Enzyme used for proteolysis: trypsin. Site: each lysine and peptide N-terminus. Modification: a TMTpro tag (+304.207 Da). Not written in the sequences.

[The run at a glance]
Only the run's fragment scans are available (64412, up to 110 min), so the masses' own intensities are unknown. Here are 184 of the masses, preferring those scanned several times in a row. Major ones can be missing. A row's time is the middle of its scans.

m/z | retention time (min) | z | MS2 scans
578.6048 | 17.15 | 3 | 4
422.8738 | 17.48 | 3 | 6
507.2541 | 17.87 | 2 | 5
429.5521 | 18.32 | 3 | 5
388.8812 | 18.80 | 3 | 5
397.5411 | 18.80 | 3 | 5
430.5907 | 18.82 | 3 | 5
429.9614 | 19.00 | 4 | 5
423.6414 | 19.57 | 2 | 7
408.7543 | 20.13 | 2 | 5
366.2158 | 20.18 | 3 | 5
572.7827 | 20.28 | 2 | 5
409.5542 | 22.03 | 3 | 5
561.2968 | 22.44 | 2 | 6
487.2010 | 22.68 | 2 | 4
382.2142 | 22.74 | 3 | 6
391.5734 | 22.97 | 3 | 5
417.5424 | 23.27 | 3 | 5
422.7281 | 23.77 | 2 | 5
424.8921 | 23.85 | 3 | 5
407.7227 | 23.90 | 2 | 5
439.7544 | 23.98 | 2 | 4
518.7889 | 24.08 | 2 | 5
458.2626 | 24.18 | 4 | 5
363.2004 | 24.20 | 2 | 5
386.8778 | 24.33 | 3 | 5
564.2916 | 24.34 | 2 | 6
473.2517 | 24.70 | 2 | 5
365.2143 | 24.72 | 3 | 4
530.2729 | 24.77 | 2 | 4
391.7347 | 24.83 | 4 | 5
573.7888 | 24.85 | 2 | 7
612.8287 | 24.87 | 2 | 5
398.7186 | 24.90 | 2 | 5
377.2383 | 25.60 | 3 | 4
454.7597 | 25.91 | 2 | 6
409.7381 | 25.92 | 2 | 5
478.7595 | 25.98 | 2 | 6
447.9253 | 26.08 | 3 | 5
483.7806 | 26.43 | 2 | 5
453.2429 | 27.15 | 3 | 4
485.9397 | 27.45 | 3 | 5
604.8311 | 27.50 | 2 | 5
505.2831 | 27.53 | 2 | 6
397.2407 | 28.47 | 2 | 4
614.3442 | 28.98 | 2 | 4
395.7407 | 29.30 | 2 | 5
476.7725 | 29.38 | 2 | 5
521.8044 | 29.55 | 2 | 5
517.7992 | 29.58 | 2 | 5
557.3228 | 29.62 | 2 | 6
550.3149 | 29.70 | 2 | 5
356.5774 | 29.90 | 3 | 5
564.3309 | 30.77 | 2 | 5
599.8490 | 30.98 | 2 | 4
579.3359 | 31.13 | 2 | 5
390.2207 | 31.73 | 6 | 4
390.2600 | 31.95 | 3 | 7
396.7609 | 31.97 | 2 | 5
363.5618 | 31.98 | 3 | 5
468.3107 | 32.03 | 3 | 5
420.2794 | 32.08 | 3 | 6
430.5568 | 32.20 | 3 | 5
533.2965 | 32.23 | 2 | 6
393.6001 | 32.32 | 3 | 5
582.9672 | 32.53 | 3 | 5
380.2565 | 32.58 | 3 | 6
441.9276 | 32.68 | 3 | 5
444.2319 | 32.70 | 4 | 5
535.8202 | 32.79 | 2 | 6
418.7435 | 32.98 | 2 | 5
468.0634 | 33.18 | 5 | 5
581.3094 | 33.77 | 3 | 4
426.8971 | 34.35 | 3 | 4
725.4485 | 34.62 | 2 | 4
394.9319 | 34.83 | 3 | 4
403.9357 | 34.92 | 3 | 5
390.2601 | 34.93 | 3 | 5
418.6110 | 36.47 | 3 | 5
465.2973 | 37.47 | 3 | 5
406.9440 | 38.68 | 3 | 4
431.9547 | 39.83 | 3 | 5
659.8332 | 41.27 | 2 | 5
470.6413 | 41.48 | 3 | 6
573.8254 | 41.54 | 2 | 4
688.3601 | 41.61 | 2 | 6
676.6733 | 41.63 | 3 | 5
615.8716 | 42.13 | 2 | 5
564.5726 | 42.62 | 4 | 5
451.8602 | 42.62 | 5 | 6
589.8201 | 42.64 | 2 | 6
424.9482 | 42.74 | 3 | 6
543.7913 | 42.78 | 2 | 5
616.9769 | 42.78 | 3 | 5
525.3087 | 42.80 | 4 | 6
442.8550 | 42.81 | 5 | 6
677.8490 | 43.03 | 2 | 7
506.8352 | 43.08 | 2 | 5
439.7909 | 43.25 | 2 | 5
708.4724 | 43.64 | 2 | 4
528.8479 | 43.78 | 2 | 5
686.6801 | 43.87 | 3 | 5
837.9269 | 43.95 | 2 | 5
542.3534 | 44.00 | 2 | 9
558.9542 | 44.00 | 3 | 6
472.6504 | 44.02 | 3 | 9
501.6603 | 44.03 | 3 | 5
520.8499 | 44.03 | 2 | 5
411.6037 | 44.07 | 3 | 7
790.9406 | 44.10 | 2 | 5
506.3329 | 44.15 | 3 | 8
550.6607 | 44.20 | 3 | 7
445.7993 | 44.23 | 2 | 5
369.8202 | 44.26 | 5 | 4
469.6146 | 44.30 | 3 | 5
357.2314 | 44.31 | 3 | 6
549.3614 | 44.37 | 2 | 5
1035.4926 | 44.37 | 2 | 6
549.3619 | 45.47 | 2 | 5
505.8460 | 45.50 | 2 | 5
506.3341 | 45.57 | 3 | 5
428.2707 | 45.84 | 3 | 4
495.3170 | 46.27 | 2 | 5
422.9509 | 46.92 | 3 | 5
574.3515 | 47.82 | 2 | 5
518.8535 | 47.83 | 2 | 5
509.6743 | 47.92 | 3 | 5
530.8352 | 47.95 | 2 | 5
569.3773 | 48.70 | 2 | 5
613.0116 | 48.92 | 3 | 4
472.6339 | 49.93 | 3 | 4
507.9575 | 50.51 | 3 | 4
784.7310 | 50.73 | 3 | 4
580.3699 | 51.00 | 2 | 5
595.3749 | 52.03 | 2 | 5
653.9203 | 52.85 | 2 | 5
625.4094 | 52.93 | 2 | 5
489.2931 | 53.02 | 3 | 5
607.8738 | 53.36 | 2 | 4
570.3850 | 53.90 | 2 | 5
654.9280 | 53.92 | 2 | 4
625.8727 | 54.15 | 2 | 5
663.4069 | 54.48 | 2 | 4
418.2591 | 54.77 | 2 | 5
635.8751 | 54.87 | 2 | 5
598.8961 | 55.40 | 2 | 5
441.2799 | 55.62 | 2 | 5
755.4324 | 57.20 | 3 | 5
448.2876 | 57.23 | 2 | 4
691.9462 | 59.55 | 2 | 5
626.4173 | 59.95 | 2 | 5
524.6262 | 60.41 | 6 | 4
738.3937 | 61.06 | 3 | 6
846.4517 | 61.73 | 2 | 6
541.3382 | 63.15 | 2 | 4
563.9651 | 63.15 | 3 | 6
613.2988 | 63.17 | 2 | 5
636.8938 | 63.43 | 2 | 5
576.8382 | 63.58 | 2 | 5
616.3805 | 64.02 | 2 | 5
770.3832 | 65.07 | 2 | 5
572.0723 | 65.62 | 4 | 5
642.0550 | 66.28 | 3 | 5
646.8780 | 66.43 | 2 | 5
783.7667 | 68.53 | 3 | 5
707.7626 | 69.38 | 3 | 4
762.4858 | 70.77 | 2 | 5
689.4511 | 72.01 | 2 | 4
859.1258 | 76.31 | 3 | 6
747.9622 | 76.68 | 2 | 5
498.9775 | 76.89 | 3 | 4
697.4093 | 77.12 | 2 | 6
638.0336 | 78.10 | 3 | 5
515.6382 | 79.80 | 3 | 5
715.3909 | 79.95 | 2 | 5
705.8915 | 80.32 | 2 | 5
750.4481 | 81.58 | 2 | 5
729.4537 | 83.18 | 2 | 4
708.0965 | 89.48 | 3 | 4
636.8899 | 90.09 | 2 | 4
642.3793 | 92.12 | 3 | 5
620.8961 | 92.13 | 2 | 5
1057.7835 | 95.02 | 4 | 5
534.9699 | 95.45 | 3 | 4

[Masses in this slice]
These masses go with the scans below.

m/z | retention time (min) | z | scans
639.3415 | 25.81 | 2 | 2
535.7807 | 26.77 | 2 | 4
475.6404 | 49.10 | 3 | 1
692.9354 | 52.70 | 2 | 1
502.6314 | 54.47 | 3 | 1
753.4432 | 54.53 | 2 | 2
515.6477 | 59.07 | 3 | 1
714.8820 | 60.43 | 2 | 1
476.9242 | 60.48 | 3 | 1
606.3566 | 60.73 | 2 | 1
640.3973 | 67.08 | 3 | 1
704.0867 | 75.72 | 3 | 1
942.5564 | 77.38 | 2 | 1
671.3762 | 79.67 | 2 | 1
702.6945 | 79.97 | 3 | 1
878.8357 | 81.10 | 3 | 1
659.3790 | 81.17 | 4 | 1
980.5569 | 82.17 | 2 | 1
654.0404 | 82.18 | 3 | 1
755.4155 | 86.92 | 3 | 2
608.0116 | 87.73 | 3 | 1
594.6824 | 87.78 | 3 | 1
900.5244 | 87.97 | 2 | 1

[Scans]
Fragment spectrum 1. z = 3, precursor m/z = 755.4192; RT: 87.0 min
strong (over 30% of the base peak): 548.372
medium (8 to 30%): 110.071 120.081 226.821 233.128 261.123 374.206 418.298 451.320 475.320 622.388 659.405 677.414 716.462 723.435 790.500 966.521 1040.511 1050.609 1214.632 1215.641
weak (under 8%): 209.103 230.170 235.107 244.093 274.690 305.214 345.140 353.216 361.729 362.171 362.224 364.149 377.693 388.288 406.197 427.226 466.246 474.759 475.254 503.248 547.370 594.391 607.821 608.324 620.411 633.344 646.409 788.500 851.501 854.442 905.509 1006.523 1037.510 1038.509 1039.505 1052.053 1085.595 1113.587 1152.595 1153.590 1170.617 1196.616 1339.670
Likeliest peptide: LGFTQDFTPYLEPK
Certainty: almost certain
Peak annotations: 548.372 is y2; 966.521 is b6; 622.388 is b3; 233.128 is internal-PY-CO; 261.123 is internal-PY; 451.320 is y1; 418.298 is b1; 659.405 is y3-H2O; 723.435 is b4; 475.320 is b2; 374.206 is internal-PYL; 120.081 is imm(F); 1215.641 is b8 M+1; 1214.632 is b8; 790.500 is y4; 677.414 is y3; 1050.609 is y6; 503.248 is internal-PYLE; 274.690 is y2++; 1113.587 is b7; 851.501 is b5; 305.214 is tag ion; 1196.616 is b8-H2O; 475.254 is internal-TPYL; 345.140 is internal-TQD; 594.391 is a3; 244.093 is internal-QD; 406.197 is internal-YLE; 364.149 is internal-DFT; 362.171 is internal-TPY; 1085.595 is a7

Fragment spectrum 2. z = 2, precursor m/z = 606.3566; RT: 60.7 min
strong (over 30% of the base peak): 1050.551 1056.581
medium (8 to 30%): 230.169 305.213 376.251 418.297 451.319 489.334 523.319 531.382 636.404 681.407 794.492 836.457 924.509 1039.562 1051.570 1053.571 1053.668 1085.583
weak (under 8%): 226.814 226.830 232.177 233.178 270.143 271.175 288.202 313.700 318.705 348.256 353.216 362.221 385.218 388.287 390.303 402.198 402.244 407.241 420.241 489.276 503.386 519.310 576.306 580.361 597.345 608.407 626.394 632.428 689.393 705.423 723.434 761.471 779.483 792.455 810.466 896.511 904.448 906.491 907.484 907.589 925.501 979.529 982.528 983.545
Likeliest peptide: AFLSSNIR
Certainty: almost certain
Peak annotations: 523.319 is b2; 924.509 is b6; 636.404 is b3; 376.251 is b1; 836.457 is y7; 305.213 is tag ion; 723.434 is b4; 689.393 is y6; 385.218 is y3-NH3; 907.484 is b6-NH3; 810.466 is b5; 288.202 is y2; 597.345 is precursor-H2O++; 576.306 is y5; 792.455 is b5-H2O; 705.423 is b4-H2O; 348.256 is a1; 271.175 is y2-NH3; 489.276 is y4; 906.491 is b6-H2O; 402.198 is internal-LSSN; 896.511 is a6; 608.407 is a3; 402.244 is y3

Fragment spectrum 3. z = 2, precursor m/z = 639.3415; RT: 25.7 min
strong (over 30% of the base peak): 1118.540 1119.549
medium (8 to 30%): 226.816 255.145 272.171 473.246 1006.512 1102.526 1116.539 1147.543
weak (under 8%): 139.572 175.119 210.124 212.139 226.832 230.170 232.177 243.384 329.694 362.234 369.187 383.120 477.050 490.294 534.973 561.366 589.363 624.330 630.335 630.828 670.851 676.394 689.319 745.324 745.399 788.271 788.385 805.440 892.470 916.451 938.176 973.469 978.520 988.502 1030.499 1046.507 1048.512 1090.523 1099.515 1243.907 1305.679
Likeliest peptide: GQVSESNPR
Certainty: almost certain
Peak annotations: 473.246 is y4; 255.145 is y2-NH3; 272.171 is y2; 1006.512 is b7; 490.294 is b2; 589.363 is b3; 805.440 is b5; 676.394 is b4; 630.828 is precursor-NH3++; 788.385 is y7; 630.335 is precursor-H2O++; 689.319 is y6; 369.187 is y3-NH3; 892.470 is b6; 362.234 is b1; 175.119 is y1; 978.520 is a7; 988.502 is b7-H2O; 916.451 is y8; 561.366 is a3

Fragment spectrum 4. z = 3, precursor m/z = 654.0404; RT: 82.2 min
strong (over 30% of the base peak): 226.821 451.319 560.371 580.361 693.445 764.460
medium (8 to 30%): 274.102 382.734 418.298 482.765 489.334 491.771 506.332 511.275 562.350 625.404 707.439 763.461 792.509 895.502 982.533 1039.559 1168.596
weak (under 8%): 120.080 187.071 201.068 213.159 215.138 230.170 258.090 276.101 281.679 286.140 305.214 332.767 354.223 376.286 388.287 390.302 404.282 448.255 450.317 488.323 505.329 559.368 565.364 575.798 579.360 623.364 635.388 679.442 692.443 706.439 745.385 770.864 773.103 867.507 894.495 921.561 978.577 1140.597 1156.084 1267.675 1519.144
Likeliest peptide: LAAFGMSGEVIEK
Certainty: almost certain
Peak annotations: 764.460 is b5; 580.361 is y2; 451.319 is y1; 693.445 is y3; 560.371 is b3; 707.439 is b4; 895.502 is b6; 1168.596 is b9; 489.334 is b2; 274.102 is internal-SGE; 418.298 is b1; 982.533 is b7; 792.509 is y4; 562.350 is y2-H2O; 1039.559 is b8; 120.080 is imm(F); 1140.597 is a9; 305.214 is tag ion; 187.071 is internal-GE; 258.090 is internal-GMS-H2O; 867.507 is a6; 390.302 is a1; 276.101 is internal-GMS; 281.679 is y2-H2O++; 679.442 is a4; 978.577 is y6; 921.561 is y5; 286.140 is internal-GEV; 213.159 is internal-VI; 1267.675 is b10

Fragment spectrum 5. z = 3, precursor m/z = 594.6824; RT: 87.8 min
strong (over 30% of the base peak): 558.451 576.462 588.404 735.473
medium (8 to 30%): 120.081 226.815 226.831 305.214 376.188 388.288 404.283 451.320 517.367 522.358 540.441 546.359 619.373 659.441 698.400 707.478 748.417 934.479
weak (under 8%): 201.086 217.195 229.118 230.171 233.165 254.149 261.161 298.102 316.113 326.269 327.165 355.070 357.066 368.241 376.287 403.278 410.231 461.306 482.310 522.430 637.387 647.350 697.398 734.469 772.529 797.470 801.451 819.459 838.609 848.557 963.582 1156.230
Likeliest peptide: VLAFLDAED[-18.0106]AK
Certainty: more likely than not
Alternative assignments: VLAFLDAE[-18.0106]DAK, less likely
Positional isomers that this scan does not fully resolve.
Peak annotations, assuming the first: 588.404 is b3; 735.473 is b4; 517.367 is b2; 120.081 is imm(F); 404.283 is b1; 748.417 is y4; 619.373 is y3; 305.214 is tag ion; 451.320 is y1; 934.479 is y6; 376.188 is internal-FLD; 522.358 is y2; 707.478 is a4; 376.287 is a1; 848.557 is b5; 963.582 is b6; 233.165 is internal-FL-CO; 819.459 is y5; 229.118 is internal-LD; 316.113 is internal-DAE; 410.231 is y5++; 261.161 is internal-FL; 298.102 is internal-AED[-18.0106]; 201.086 is internal-AE

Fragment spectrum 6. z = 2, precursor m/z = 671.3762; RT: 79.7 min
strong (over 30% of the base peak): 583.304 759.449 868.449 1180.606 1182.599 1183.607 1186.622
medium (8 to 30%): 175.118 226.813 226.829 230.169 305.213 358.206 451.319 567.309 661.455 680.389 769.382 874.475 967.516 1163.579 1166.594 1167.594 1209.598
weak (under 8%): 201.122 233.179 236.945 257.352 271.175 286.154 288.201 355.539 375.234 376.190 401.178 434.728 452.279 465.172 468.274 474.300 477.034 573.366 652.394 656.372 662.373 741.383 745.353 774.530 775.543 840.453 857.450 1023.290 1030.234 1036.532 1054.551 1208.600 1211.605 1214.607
Likeliest peptide: YDWVVSLR
Certainty: almost certain
Peak annotations: 759.449 is y6; 583.304 is b2; 868.449 is b4; 769.382 is b3; 175.118 is y1; 967.516 is b5; 305.213 is tag ion; 874.475 is y7; 358.206 is y3-NH3; 1036.532 is b6-H2O; 401.178 is internal-DWV; 271.175 is y2-NH3; 1054.551 is b6; 840.453 is a4; 474.300 is y4; 741.383 is a3; 375.234 is y3; 573.366 is y5; 468.274 is b1; 857.450 is y7-NH3; 662.373 is precursor-H2O++; 288.201 is y2

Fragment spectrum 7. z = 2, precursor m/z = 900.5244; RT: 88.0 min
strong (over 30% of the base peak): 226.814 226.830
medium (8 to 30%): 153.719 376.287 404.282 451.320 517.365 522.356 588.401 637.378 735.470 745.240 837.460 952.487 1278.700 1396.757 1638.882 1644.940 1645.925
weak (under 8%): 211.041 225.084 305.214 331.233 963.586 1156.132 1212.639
Likeliest peptide: VLAFLDAEDAK
Certainty: almost certain
Peak annotations: 522.356 is y2; 404.282 is b1; 588.401 is b3; 451.320 is y1; 837.460 is y5; 517.365 is b2; 735.470 is b4; 376.287 is a1; 952.487 is y6; 637.378 is y3; 1396.757 is y10; 963.586 is b6; 305.214 is tag ion; 1212.639 is y8

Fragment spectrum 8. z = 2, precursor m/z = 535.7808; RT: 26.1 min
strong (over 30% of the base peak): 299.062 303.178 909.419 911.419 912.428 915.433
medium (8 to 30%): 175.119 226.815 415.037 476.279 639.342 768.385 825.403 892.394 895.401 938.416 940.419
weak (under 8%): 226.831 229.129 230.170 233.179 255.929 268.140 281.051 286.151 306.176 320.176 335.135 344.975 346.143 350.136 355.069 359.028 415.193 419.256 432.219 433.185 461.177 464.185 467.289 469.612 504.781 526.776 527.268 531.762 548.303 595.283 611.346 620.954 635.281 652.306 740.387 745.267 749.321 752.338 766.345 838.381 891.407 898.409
Likeliest peptide: NGYEGAR
Certainty: almost certain
Peak annotations: 303.178 is y3; 175.119 is y1; 768.385 is b4; 825.403 is b5; 639.342 is b3; 476.279 is b2; 652.306 is y6; 286.151 is y3-NH3; 527.268 is precursor-NH3++; 419.256 is b1; 611.346 is a3; 740.387 is a4; 595.283 is y5; 526.776 is precursor-H2O++; 415.193 is y4-NH3; 432.219 is y4; 350.136 is internal-GYE; 229.129 is y2-NH3; 635.281 is y6-NH3

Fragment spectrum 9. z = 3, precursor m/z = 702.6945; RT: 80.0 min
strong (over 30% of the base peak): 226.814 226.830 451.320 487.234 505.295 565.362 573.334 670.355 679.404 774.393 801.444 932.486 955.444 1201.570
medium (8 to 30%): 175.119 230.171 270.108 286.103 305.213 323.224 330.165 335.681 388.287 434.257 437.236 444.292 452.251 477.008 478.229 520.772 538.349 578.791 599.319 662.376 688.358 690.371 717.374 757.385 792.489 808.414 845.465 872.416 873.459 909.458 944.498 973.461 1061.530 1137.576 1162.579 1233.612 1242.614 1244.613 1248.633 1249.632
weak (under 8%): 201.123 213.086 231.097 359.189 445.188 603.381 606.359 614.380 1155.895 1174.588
Likeliest peptide: EAPDGVATEMLDEGLVR
Certainty: almost certain
Peak annotations: 774.393 is b5; 505.295 is b2; 670.355 is y6-H2O; 573.334 is y5; 932.486 is y8; 801.444 is y7; 688.358 is y6; 873.459 is b6; 1061.530 is y9; 1162.579 is y10; 175.119 is y1; 434.257 is b1; 444.292 is y4; 305.213 is tag ion; 1233.612 is y11; 845.465 is a6; 717.374 is b4; 335.681 is y6-H2O++; 944.498 is b7; 270.108 is internal-PDG; 1174.588 is b9
Probable second peptide in the scan: M[+15.9949]FASDTIDILNNK [z=3] - 451.320 is y1; 565.362 is y2; 599.319 is b2; 679.404 is y3; 757.385 is b4; 792.489 is y4; 872.416 is b5; 973.461 is b6; 1201.570 is b8

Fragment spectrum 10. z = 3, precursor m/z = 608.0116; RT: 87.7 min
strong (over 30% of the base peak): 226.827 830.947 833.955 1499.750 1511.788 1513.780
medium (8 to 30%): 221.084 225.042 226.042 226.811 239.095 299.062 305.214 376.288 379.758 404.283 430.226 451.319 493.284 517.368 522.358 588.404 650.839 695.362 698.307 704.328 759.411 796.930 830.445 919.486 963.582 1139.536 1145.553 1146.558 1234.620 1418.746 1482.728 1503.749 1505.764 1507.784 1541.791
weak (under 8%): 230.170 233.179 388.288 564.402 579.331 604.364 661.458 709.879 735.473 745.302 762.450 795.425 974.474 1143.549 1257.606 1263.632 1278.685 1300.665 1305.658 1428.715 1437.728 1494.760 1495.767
Compared with scan 7, the neutral mass is about 21.98 Da heavier. Shared peaks include that scan's b1, b2, b3, b4, b6, y1 and y2. Shifted by that mass: scan 7's y6 to 974.474, y8 to 1234.620, y10 to 1418.746.
Likeliest peptide: VLAFLDAEDAK with a sodium ion in place of a proton (+21.982 Da) (unlocalised)
Certainty: highly likely
Peak annotations: 430.226 is y5++; 522.358 is y2; 404.283 is b1; 451.319 is y1; 305.214 is tag ion; 963.582 is b6; 517.368 is b2; 588.404 is b3; 1418.746 is y10; 1234.620 is y8; 376.288 is a1; 1305.658 is y9; 709.879 is y10++; 974.474 is y6; 735.473 is b4; 1300.665 is b9

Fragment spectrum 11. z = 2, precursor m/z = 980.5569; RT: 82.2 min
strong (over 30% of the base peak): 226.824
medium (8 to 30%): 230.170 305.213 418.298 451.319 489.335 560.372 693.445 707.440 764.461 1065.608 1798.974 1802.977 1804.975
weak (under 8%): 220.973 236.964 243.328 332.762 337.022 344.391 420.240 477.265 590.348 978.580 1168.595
Same neutral mass as scan 4, at another charge and at about the same time. The peaks in common include that scan's b2, b3, b4, b5, b9, y1, y3 and y6.
Likeliest peptide: LAAFGMSGEVIEK
Certainty: almost certain
Peak annotations: 418.298 is b1; 560.372 is b3; 693.445 is y3; 489.335 is b2; 707.440 is b4; 451.319 is y1; 1065.608 is y7; 764.461 is b5; 305.213 is tag ion; 1168.595 is b9; 978.580 is y6

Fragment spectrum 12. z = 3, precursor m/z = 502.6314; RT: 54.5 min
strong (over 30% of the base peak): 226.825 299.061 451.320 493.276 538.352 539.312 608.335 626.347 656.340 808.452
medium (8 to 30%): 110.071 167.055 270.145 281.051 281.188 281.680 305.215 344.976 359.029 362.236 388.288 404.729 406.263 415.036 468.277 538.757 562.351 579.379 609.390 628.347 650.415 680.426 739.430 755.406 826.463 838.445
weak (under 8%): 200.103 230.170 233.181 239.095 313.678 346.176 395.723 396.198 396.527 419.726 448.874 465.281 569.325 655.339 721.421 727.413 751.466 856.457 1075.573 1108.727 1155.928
Likeliest peptide: YASLSAASK
Certainty: almost certain
Peak annotations: 451.320 is y1; 626.347 is b3; 538.352 is y2; 539.312 is b2; 608.335 is b3-H2O; 808.452 is b5-H2O; 609.390 is y3; 305.215 is tag ion; 468.277 is b1; 826.463 is b5; 739.430 is b4; 680.426 is y4; 721.421 is b4-H2O
Probable second peptide in the scan: GMYVTAQK [z=3] - 493.276 is b2; 579.379 is y2; 650.415 is y3; 656.340 is b3; 751.466 is y4; 755.406 is b4; 856.457 is b5

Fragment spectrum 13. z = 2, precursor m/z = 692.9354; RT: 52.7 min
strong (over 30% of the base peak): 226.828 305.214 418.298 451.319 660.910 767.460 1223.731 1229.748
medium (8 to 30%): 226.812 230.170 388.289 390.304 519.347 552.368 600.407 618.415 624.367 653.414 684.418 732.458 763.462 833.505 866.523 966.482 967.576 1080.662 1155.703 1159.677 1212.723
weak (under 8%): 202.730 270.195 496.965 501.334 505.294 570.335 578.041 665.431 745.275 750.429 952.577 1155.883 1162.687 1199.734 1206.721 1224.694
Likeliest peptide: LTVNTTK
Certainty: almost certain
Peak annotations: 418.298 is b1; 451.319 is y1; 767.460 is y4; 305.214 is tag ion; 967.576 is y6; 519.347 is b2; 653.414 is y3; 732.458 is b4; 618.415 is b3; 390.304 is a1; 552.368 is y2; 866.523 is y5; 684.418 is precursor-NH3++; 600.407 is b3-H2O; 833.505 is b5; 501.334 is b2-H2O; 750.429 is y4-NH3

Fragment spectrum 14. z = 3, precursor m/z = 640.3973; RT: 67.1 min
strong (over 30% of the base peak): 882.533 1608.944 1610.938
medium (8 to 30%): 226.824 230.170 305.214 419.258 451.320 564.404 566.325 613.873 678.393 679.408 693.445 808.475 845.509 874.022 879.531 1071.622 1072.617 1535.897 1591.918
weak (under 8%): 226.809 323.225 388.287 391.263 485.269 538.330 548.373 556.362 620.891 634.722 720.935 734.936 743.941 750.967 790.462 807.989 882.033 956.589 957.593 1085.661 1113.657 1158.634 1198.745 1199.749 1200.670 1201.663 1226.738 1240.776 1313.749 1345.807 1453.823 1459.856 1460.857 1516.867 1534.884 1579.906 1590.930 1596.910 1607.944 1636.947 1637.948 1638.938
Likeliest peptide: NFIKDELK
Certainty: almost certain
Peak annotations: 451.320 is y1; 693.445 is y3; 566.325 is b2; 613.873 is b5++; 808.475 is y4; 419.258 is b1; 305.214 is tag ion; 564.404 is y2; 678.393 is b6++; 679.408 is b3; 538.330 is a2; 620.891 is y5++; 734.936 is b7++; 634.722 is precursor-NH3+++; 750.967 is y7++; 556.362 is b4++; 1240.776 is y5; 1226.738 is b5; 1199.749 is a5 M+1; 1198.745 is a5; 391.263 is a1; 790.462 is y4-H2O

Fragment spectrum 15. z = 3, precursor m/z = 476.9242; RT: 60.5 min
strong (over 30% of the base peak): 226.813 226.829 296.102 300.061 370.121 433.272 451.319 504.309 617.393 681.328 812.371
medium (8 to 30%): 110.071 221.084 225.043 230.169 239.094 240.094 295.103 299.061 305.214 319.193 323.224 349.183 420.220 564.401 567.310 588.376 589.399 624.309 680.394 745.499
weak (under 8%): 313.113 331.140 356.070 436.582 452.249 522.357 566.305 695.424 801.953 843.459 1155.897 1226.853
Likeliest peptide: QALMGGFASSR
Certainty: almost certain
Peak annotations: 504.309 is b2; 681.328 is y7; 433.272 is b1; 617.393 is b3; 812.371 is y8; 420.220 is y4; 349.183 is y3; 305.214 is tag ion; 589.399 is a3; 624.309 is y6

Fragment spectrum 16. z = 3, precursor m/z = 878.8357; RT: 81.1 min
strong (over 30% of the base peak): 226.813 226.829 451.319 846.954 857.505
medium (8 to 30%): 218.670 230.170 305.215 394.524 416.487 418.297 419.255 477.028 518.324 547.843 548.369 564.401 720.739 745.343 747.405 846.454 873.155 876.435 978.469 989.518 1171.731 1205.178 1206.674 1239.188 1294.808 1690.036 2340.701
Likeliest peptide: NVNDELM[+15.9949]TLLNSSKK
Certainty: almost certain
Peak annotations: 857.505 is precursor-CH4SO+++; 451.319 is y1; 1171.731 is y5; 989.518 is b6; 876.435 is b5; 305.215 is tag ion; 873.155 is precursor-NH3+++; 419.255 is b1; 518.324 is b2

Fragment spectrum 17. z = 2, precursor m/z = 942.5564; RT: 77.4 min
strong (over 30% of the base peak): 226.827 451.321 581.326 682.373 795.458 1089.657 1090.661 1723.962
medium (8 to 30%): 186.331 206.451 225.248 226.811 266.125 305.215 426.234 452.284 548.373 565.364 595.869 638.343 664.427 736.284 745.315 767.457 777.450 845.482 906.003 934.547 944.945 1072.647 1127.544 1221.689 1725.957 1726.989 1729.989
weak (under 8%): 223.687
Likeliest peptide: FETIPSLQVNK
Certainty: almost certain
Peak annotations: 682.373 is b3; 1090.661 is y7 M+1; 1089.657 is y7; 795.458 is b4; 581.326 is b2; 451.321 is y1; 565.364 is y2; 452.284 is b1; 664.427 is y3; 777.450 is b4-H2O; 305.215 is tag ion; 426.234 is internal-PSLQ

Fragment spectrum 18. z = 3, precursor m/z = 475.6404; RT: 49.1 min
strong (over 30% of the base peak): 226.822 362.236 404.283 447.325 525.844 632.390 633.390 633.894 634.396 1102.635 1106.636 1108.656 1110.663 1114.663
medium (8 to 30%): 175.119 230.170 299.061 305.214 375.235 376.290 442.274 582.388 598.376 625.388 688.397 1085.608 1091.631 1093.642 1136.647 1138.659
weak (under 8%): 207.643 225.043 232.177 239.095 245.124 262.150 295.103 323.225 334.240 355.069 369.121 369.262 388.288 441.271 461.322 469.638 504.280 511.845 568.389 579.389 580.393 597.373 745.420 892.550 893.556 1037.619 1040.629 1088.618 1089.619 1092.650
Likeliest peptide: KALELSR
Certainty: highly likely
Peak annotations: 525.844 is b4++; 175.119 is y1; 375.235 is y3; 305.214 is tag ion; 688.397 is y6; 582.388 is b5++; 461.322 is b3++; 369.262 is b1++; 245.124 is y2-NH3; 469.638 is precursor-H2O+++; 504.280 is y4; 262.150 is y2

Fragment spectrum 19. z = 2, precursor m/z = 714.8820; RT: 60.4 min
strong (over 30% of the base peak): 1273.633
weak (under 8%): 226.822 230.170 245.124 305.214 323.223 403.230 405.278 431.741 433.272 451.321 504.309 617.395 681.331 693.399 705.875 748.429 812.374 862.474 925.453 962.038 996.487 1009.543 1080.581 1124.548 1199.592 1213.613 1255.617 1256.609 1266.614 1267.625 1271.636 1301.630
The same neutral mass as scan 15, in a different charge state and at about the same time. Shared peaks include that scan's b1, b2, b3, y7 and y8.
Likeliest peptide: QALMGGFASSR
Certainty: almost certain
Peak annotations: 996.487 is y10; 433.272 is b1; 617.395 is b3; 862.474 is b6; 925.453 is y9; 504.309 is b2; 812.374 is y8; 681.331 is y7; 705.875 is precursor-H2O++; 305.214 is tag ion; 1080.581 is b8; 748.429 is b4; 1009.543 is b7; 405.278 is a1; 245.124 is y2-NH3

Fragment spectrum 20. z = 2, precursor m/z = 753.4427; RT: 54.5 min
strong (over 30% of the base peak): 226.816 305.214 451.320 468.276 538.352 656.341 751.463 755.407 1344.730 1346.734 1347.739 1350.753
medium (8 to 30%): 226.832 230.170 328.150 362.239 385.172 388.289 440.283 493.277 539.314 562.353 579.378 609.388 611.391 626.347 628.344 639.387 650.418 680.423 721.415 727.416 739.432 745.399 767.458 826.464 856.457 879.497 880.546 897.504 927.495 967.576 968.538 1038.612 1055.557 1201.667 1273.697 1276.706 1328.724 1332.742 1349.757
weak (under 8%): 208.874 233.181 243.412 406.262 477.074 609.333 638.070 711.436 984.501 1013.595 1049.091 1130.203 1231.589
The same neutral mass as scan 12, in a different charge state and at about the same time. Recurring here: scan 12's b2, b3, b4, b5, y1, y2, y3 and y4.
Likeliest peptide: YASLSAASK
Certainty: almost certain
Peak annotations: 451.320 is y1; 305.214 is tag ion; 468.276 is b1; 538.352 is y2; 767.458 is y5; 609.388 is y3; 968.538 is b7; 826.464 is b5; 626.347 is b3; 739.432 is b4; 539.314 is b2; 897.504 is b6; 1038.612 is y8; 967.576 is y7; 680.423 is y4; 880.546 is y6; 440.283 is a1; 721.415 is b4-H2O; 879.497 is b6-H2O; 711.436 is a4
Probable second peptide in the scan: GMYVTAQK [z=2] - 493.277 is b2; 579.378 is y2; 650.418 is y3; 656.341 is b3; 751.463 is y4; 755.407 is b4; 856.457 is b5; 927.495 is b6; 1013.595 is y6; 1055.557 is b7

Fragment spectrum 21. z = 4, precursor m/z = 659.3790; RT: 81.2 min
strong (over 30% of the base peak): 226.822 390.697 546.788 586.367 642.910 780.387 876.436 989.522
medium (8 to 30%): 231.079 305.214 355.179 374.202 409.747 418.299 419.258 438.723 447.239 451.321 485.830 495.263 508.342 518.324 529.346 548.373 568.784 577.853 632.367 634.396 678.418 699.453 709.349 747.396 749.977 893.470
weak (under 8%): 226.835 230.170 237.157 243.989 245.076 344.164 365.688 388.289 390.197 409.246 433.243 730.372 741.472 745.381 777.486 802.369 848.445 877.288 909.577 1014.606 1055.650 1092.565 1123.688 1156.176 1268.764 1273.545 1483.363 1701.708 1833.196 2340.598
The same neutral mass as scan 16, in a different charge state and at about the same time. The peaks in common include that scan's b1, b2, b5, b6 and y1.
Likeliest peptide: NVNDELM[+15.9949]TLLNSSKK
Certainty: almost certain
Peak annotations: 876.436 is b5; 586.367 is y5++; 642.910 is y6++; 989.522 is b6; 747.396 is b4; 529.346 is y4++; 451.321 is y1; 485.830 is y3++; 699.453 is y7++; 518.324 is b2; 749.977 is y8++; 632.367 is b3; 419.258 is b1; 305.214 is tag ion; 634.396 is y6-NH3++; 577.853 is y5-NH3++; 848.445 is a5; 730.372 is b4-NH3

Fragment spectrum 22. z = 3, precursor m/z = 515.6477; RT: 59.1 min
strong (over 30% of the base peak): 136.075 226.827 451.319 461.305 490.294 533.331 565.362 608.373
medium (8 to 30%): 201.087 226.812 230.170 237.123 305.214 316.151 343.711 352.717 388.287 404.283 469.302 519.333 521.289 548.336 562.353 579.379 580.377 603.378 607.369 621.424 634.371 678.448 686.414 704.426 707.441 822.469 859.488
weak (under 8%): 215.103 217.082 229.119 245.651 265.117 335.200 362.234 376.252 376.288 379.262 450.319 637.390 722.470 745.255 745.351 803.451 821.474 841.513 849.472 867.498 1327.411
Likeliest peptide: GQITYLNK
Certainty: almost certain
Peak annotations: 451.319 is y1; 490.294 is b2; 136.075 is imm(Y); 565.362 is y2; 305.214 is tag ion; 686.414 is b4-H2O; 603.378 is b3; 704.426 is b4; 678.448 is y3; 548.336 is y2-NH3; 362.234 is b1; 841.513 is y4; 849.472 is b5-H2O

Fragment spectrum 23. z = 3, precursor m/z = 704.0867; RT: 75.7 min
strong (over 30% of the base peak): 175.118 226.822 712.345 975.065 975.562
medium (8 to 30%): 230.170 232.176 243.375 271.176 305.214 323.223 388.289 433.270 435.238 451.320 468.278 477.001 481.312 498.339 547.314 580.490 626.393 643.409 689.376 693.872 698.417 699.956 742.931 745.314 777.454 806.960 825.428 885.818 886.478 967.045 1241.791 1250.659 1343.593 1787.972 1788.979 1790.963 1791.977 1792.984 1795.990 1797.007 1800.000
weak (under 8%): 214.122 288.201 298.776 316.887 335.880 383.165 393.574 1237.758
Likeliest peptide: YEDLLNKQPLLR
Certainty: almost certain
Peak annotations: 712.345 is b3; 175.118 is y1; 305.214 is tag ion; 699.956 is y9++; 498.339 is y4; 825.428 is b4; 806.960 is b8++; 742.931 is b7++; 626.393 is y5; 698.417 is precursor-NH3+++; 468.278 is b1; 271.176 is y2-NH3; 481.312 is y4-NH3; 643.409 is y8++; 288.201 is y2

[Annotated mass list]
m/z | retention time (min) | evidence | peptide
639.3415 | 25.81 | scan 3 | GQVSESNPR
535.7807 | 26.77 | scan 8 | NGYEGAR
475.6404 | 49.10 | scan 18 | KALELSR
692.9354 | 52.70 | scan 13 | LTVNTTK
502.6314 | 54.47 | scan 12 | YASLSAASK
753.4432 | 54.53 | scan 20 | YASLSAASK
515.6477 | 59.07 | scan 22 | GQITYLNK
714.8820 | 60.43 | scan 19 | QALMGGFASSR
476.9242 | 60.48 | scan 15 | QALMGGFASSR
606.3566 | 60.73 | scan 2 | AFLSSNIR
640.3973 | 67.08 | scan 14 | NFIKDELK
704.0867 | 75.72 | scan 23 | YEDLLNKQPLLR
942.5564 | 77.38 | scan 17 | FETIPSLQVNK
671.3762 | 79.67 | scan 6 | YDWVVSLR
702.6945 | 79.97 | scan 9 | EAPDGVATEMLDEGLVR
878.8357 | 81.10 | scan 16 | NVNDELM[+15.9949]TLLNSSKK
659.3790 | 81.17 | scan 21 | NVNDELM[+15.9949]TLLNSSKK
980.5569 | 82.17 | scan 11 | LAAFGMSGEVIEK
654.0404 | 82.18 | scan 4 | LAAFGMSGEVIEK
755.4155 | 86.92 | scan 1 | LGFTQDFTPYLEPK
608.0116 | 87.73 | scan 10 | VLAFLDAEDAK with a sodium ion in place of a proton (+21.982 Da) (unlocalised)
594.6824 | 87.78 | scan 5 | VLAFLDAED[-18.0106]AK (site uncertain)
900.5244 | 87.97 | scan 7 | VLAFLDAEDAK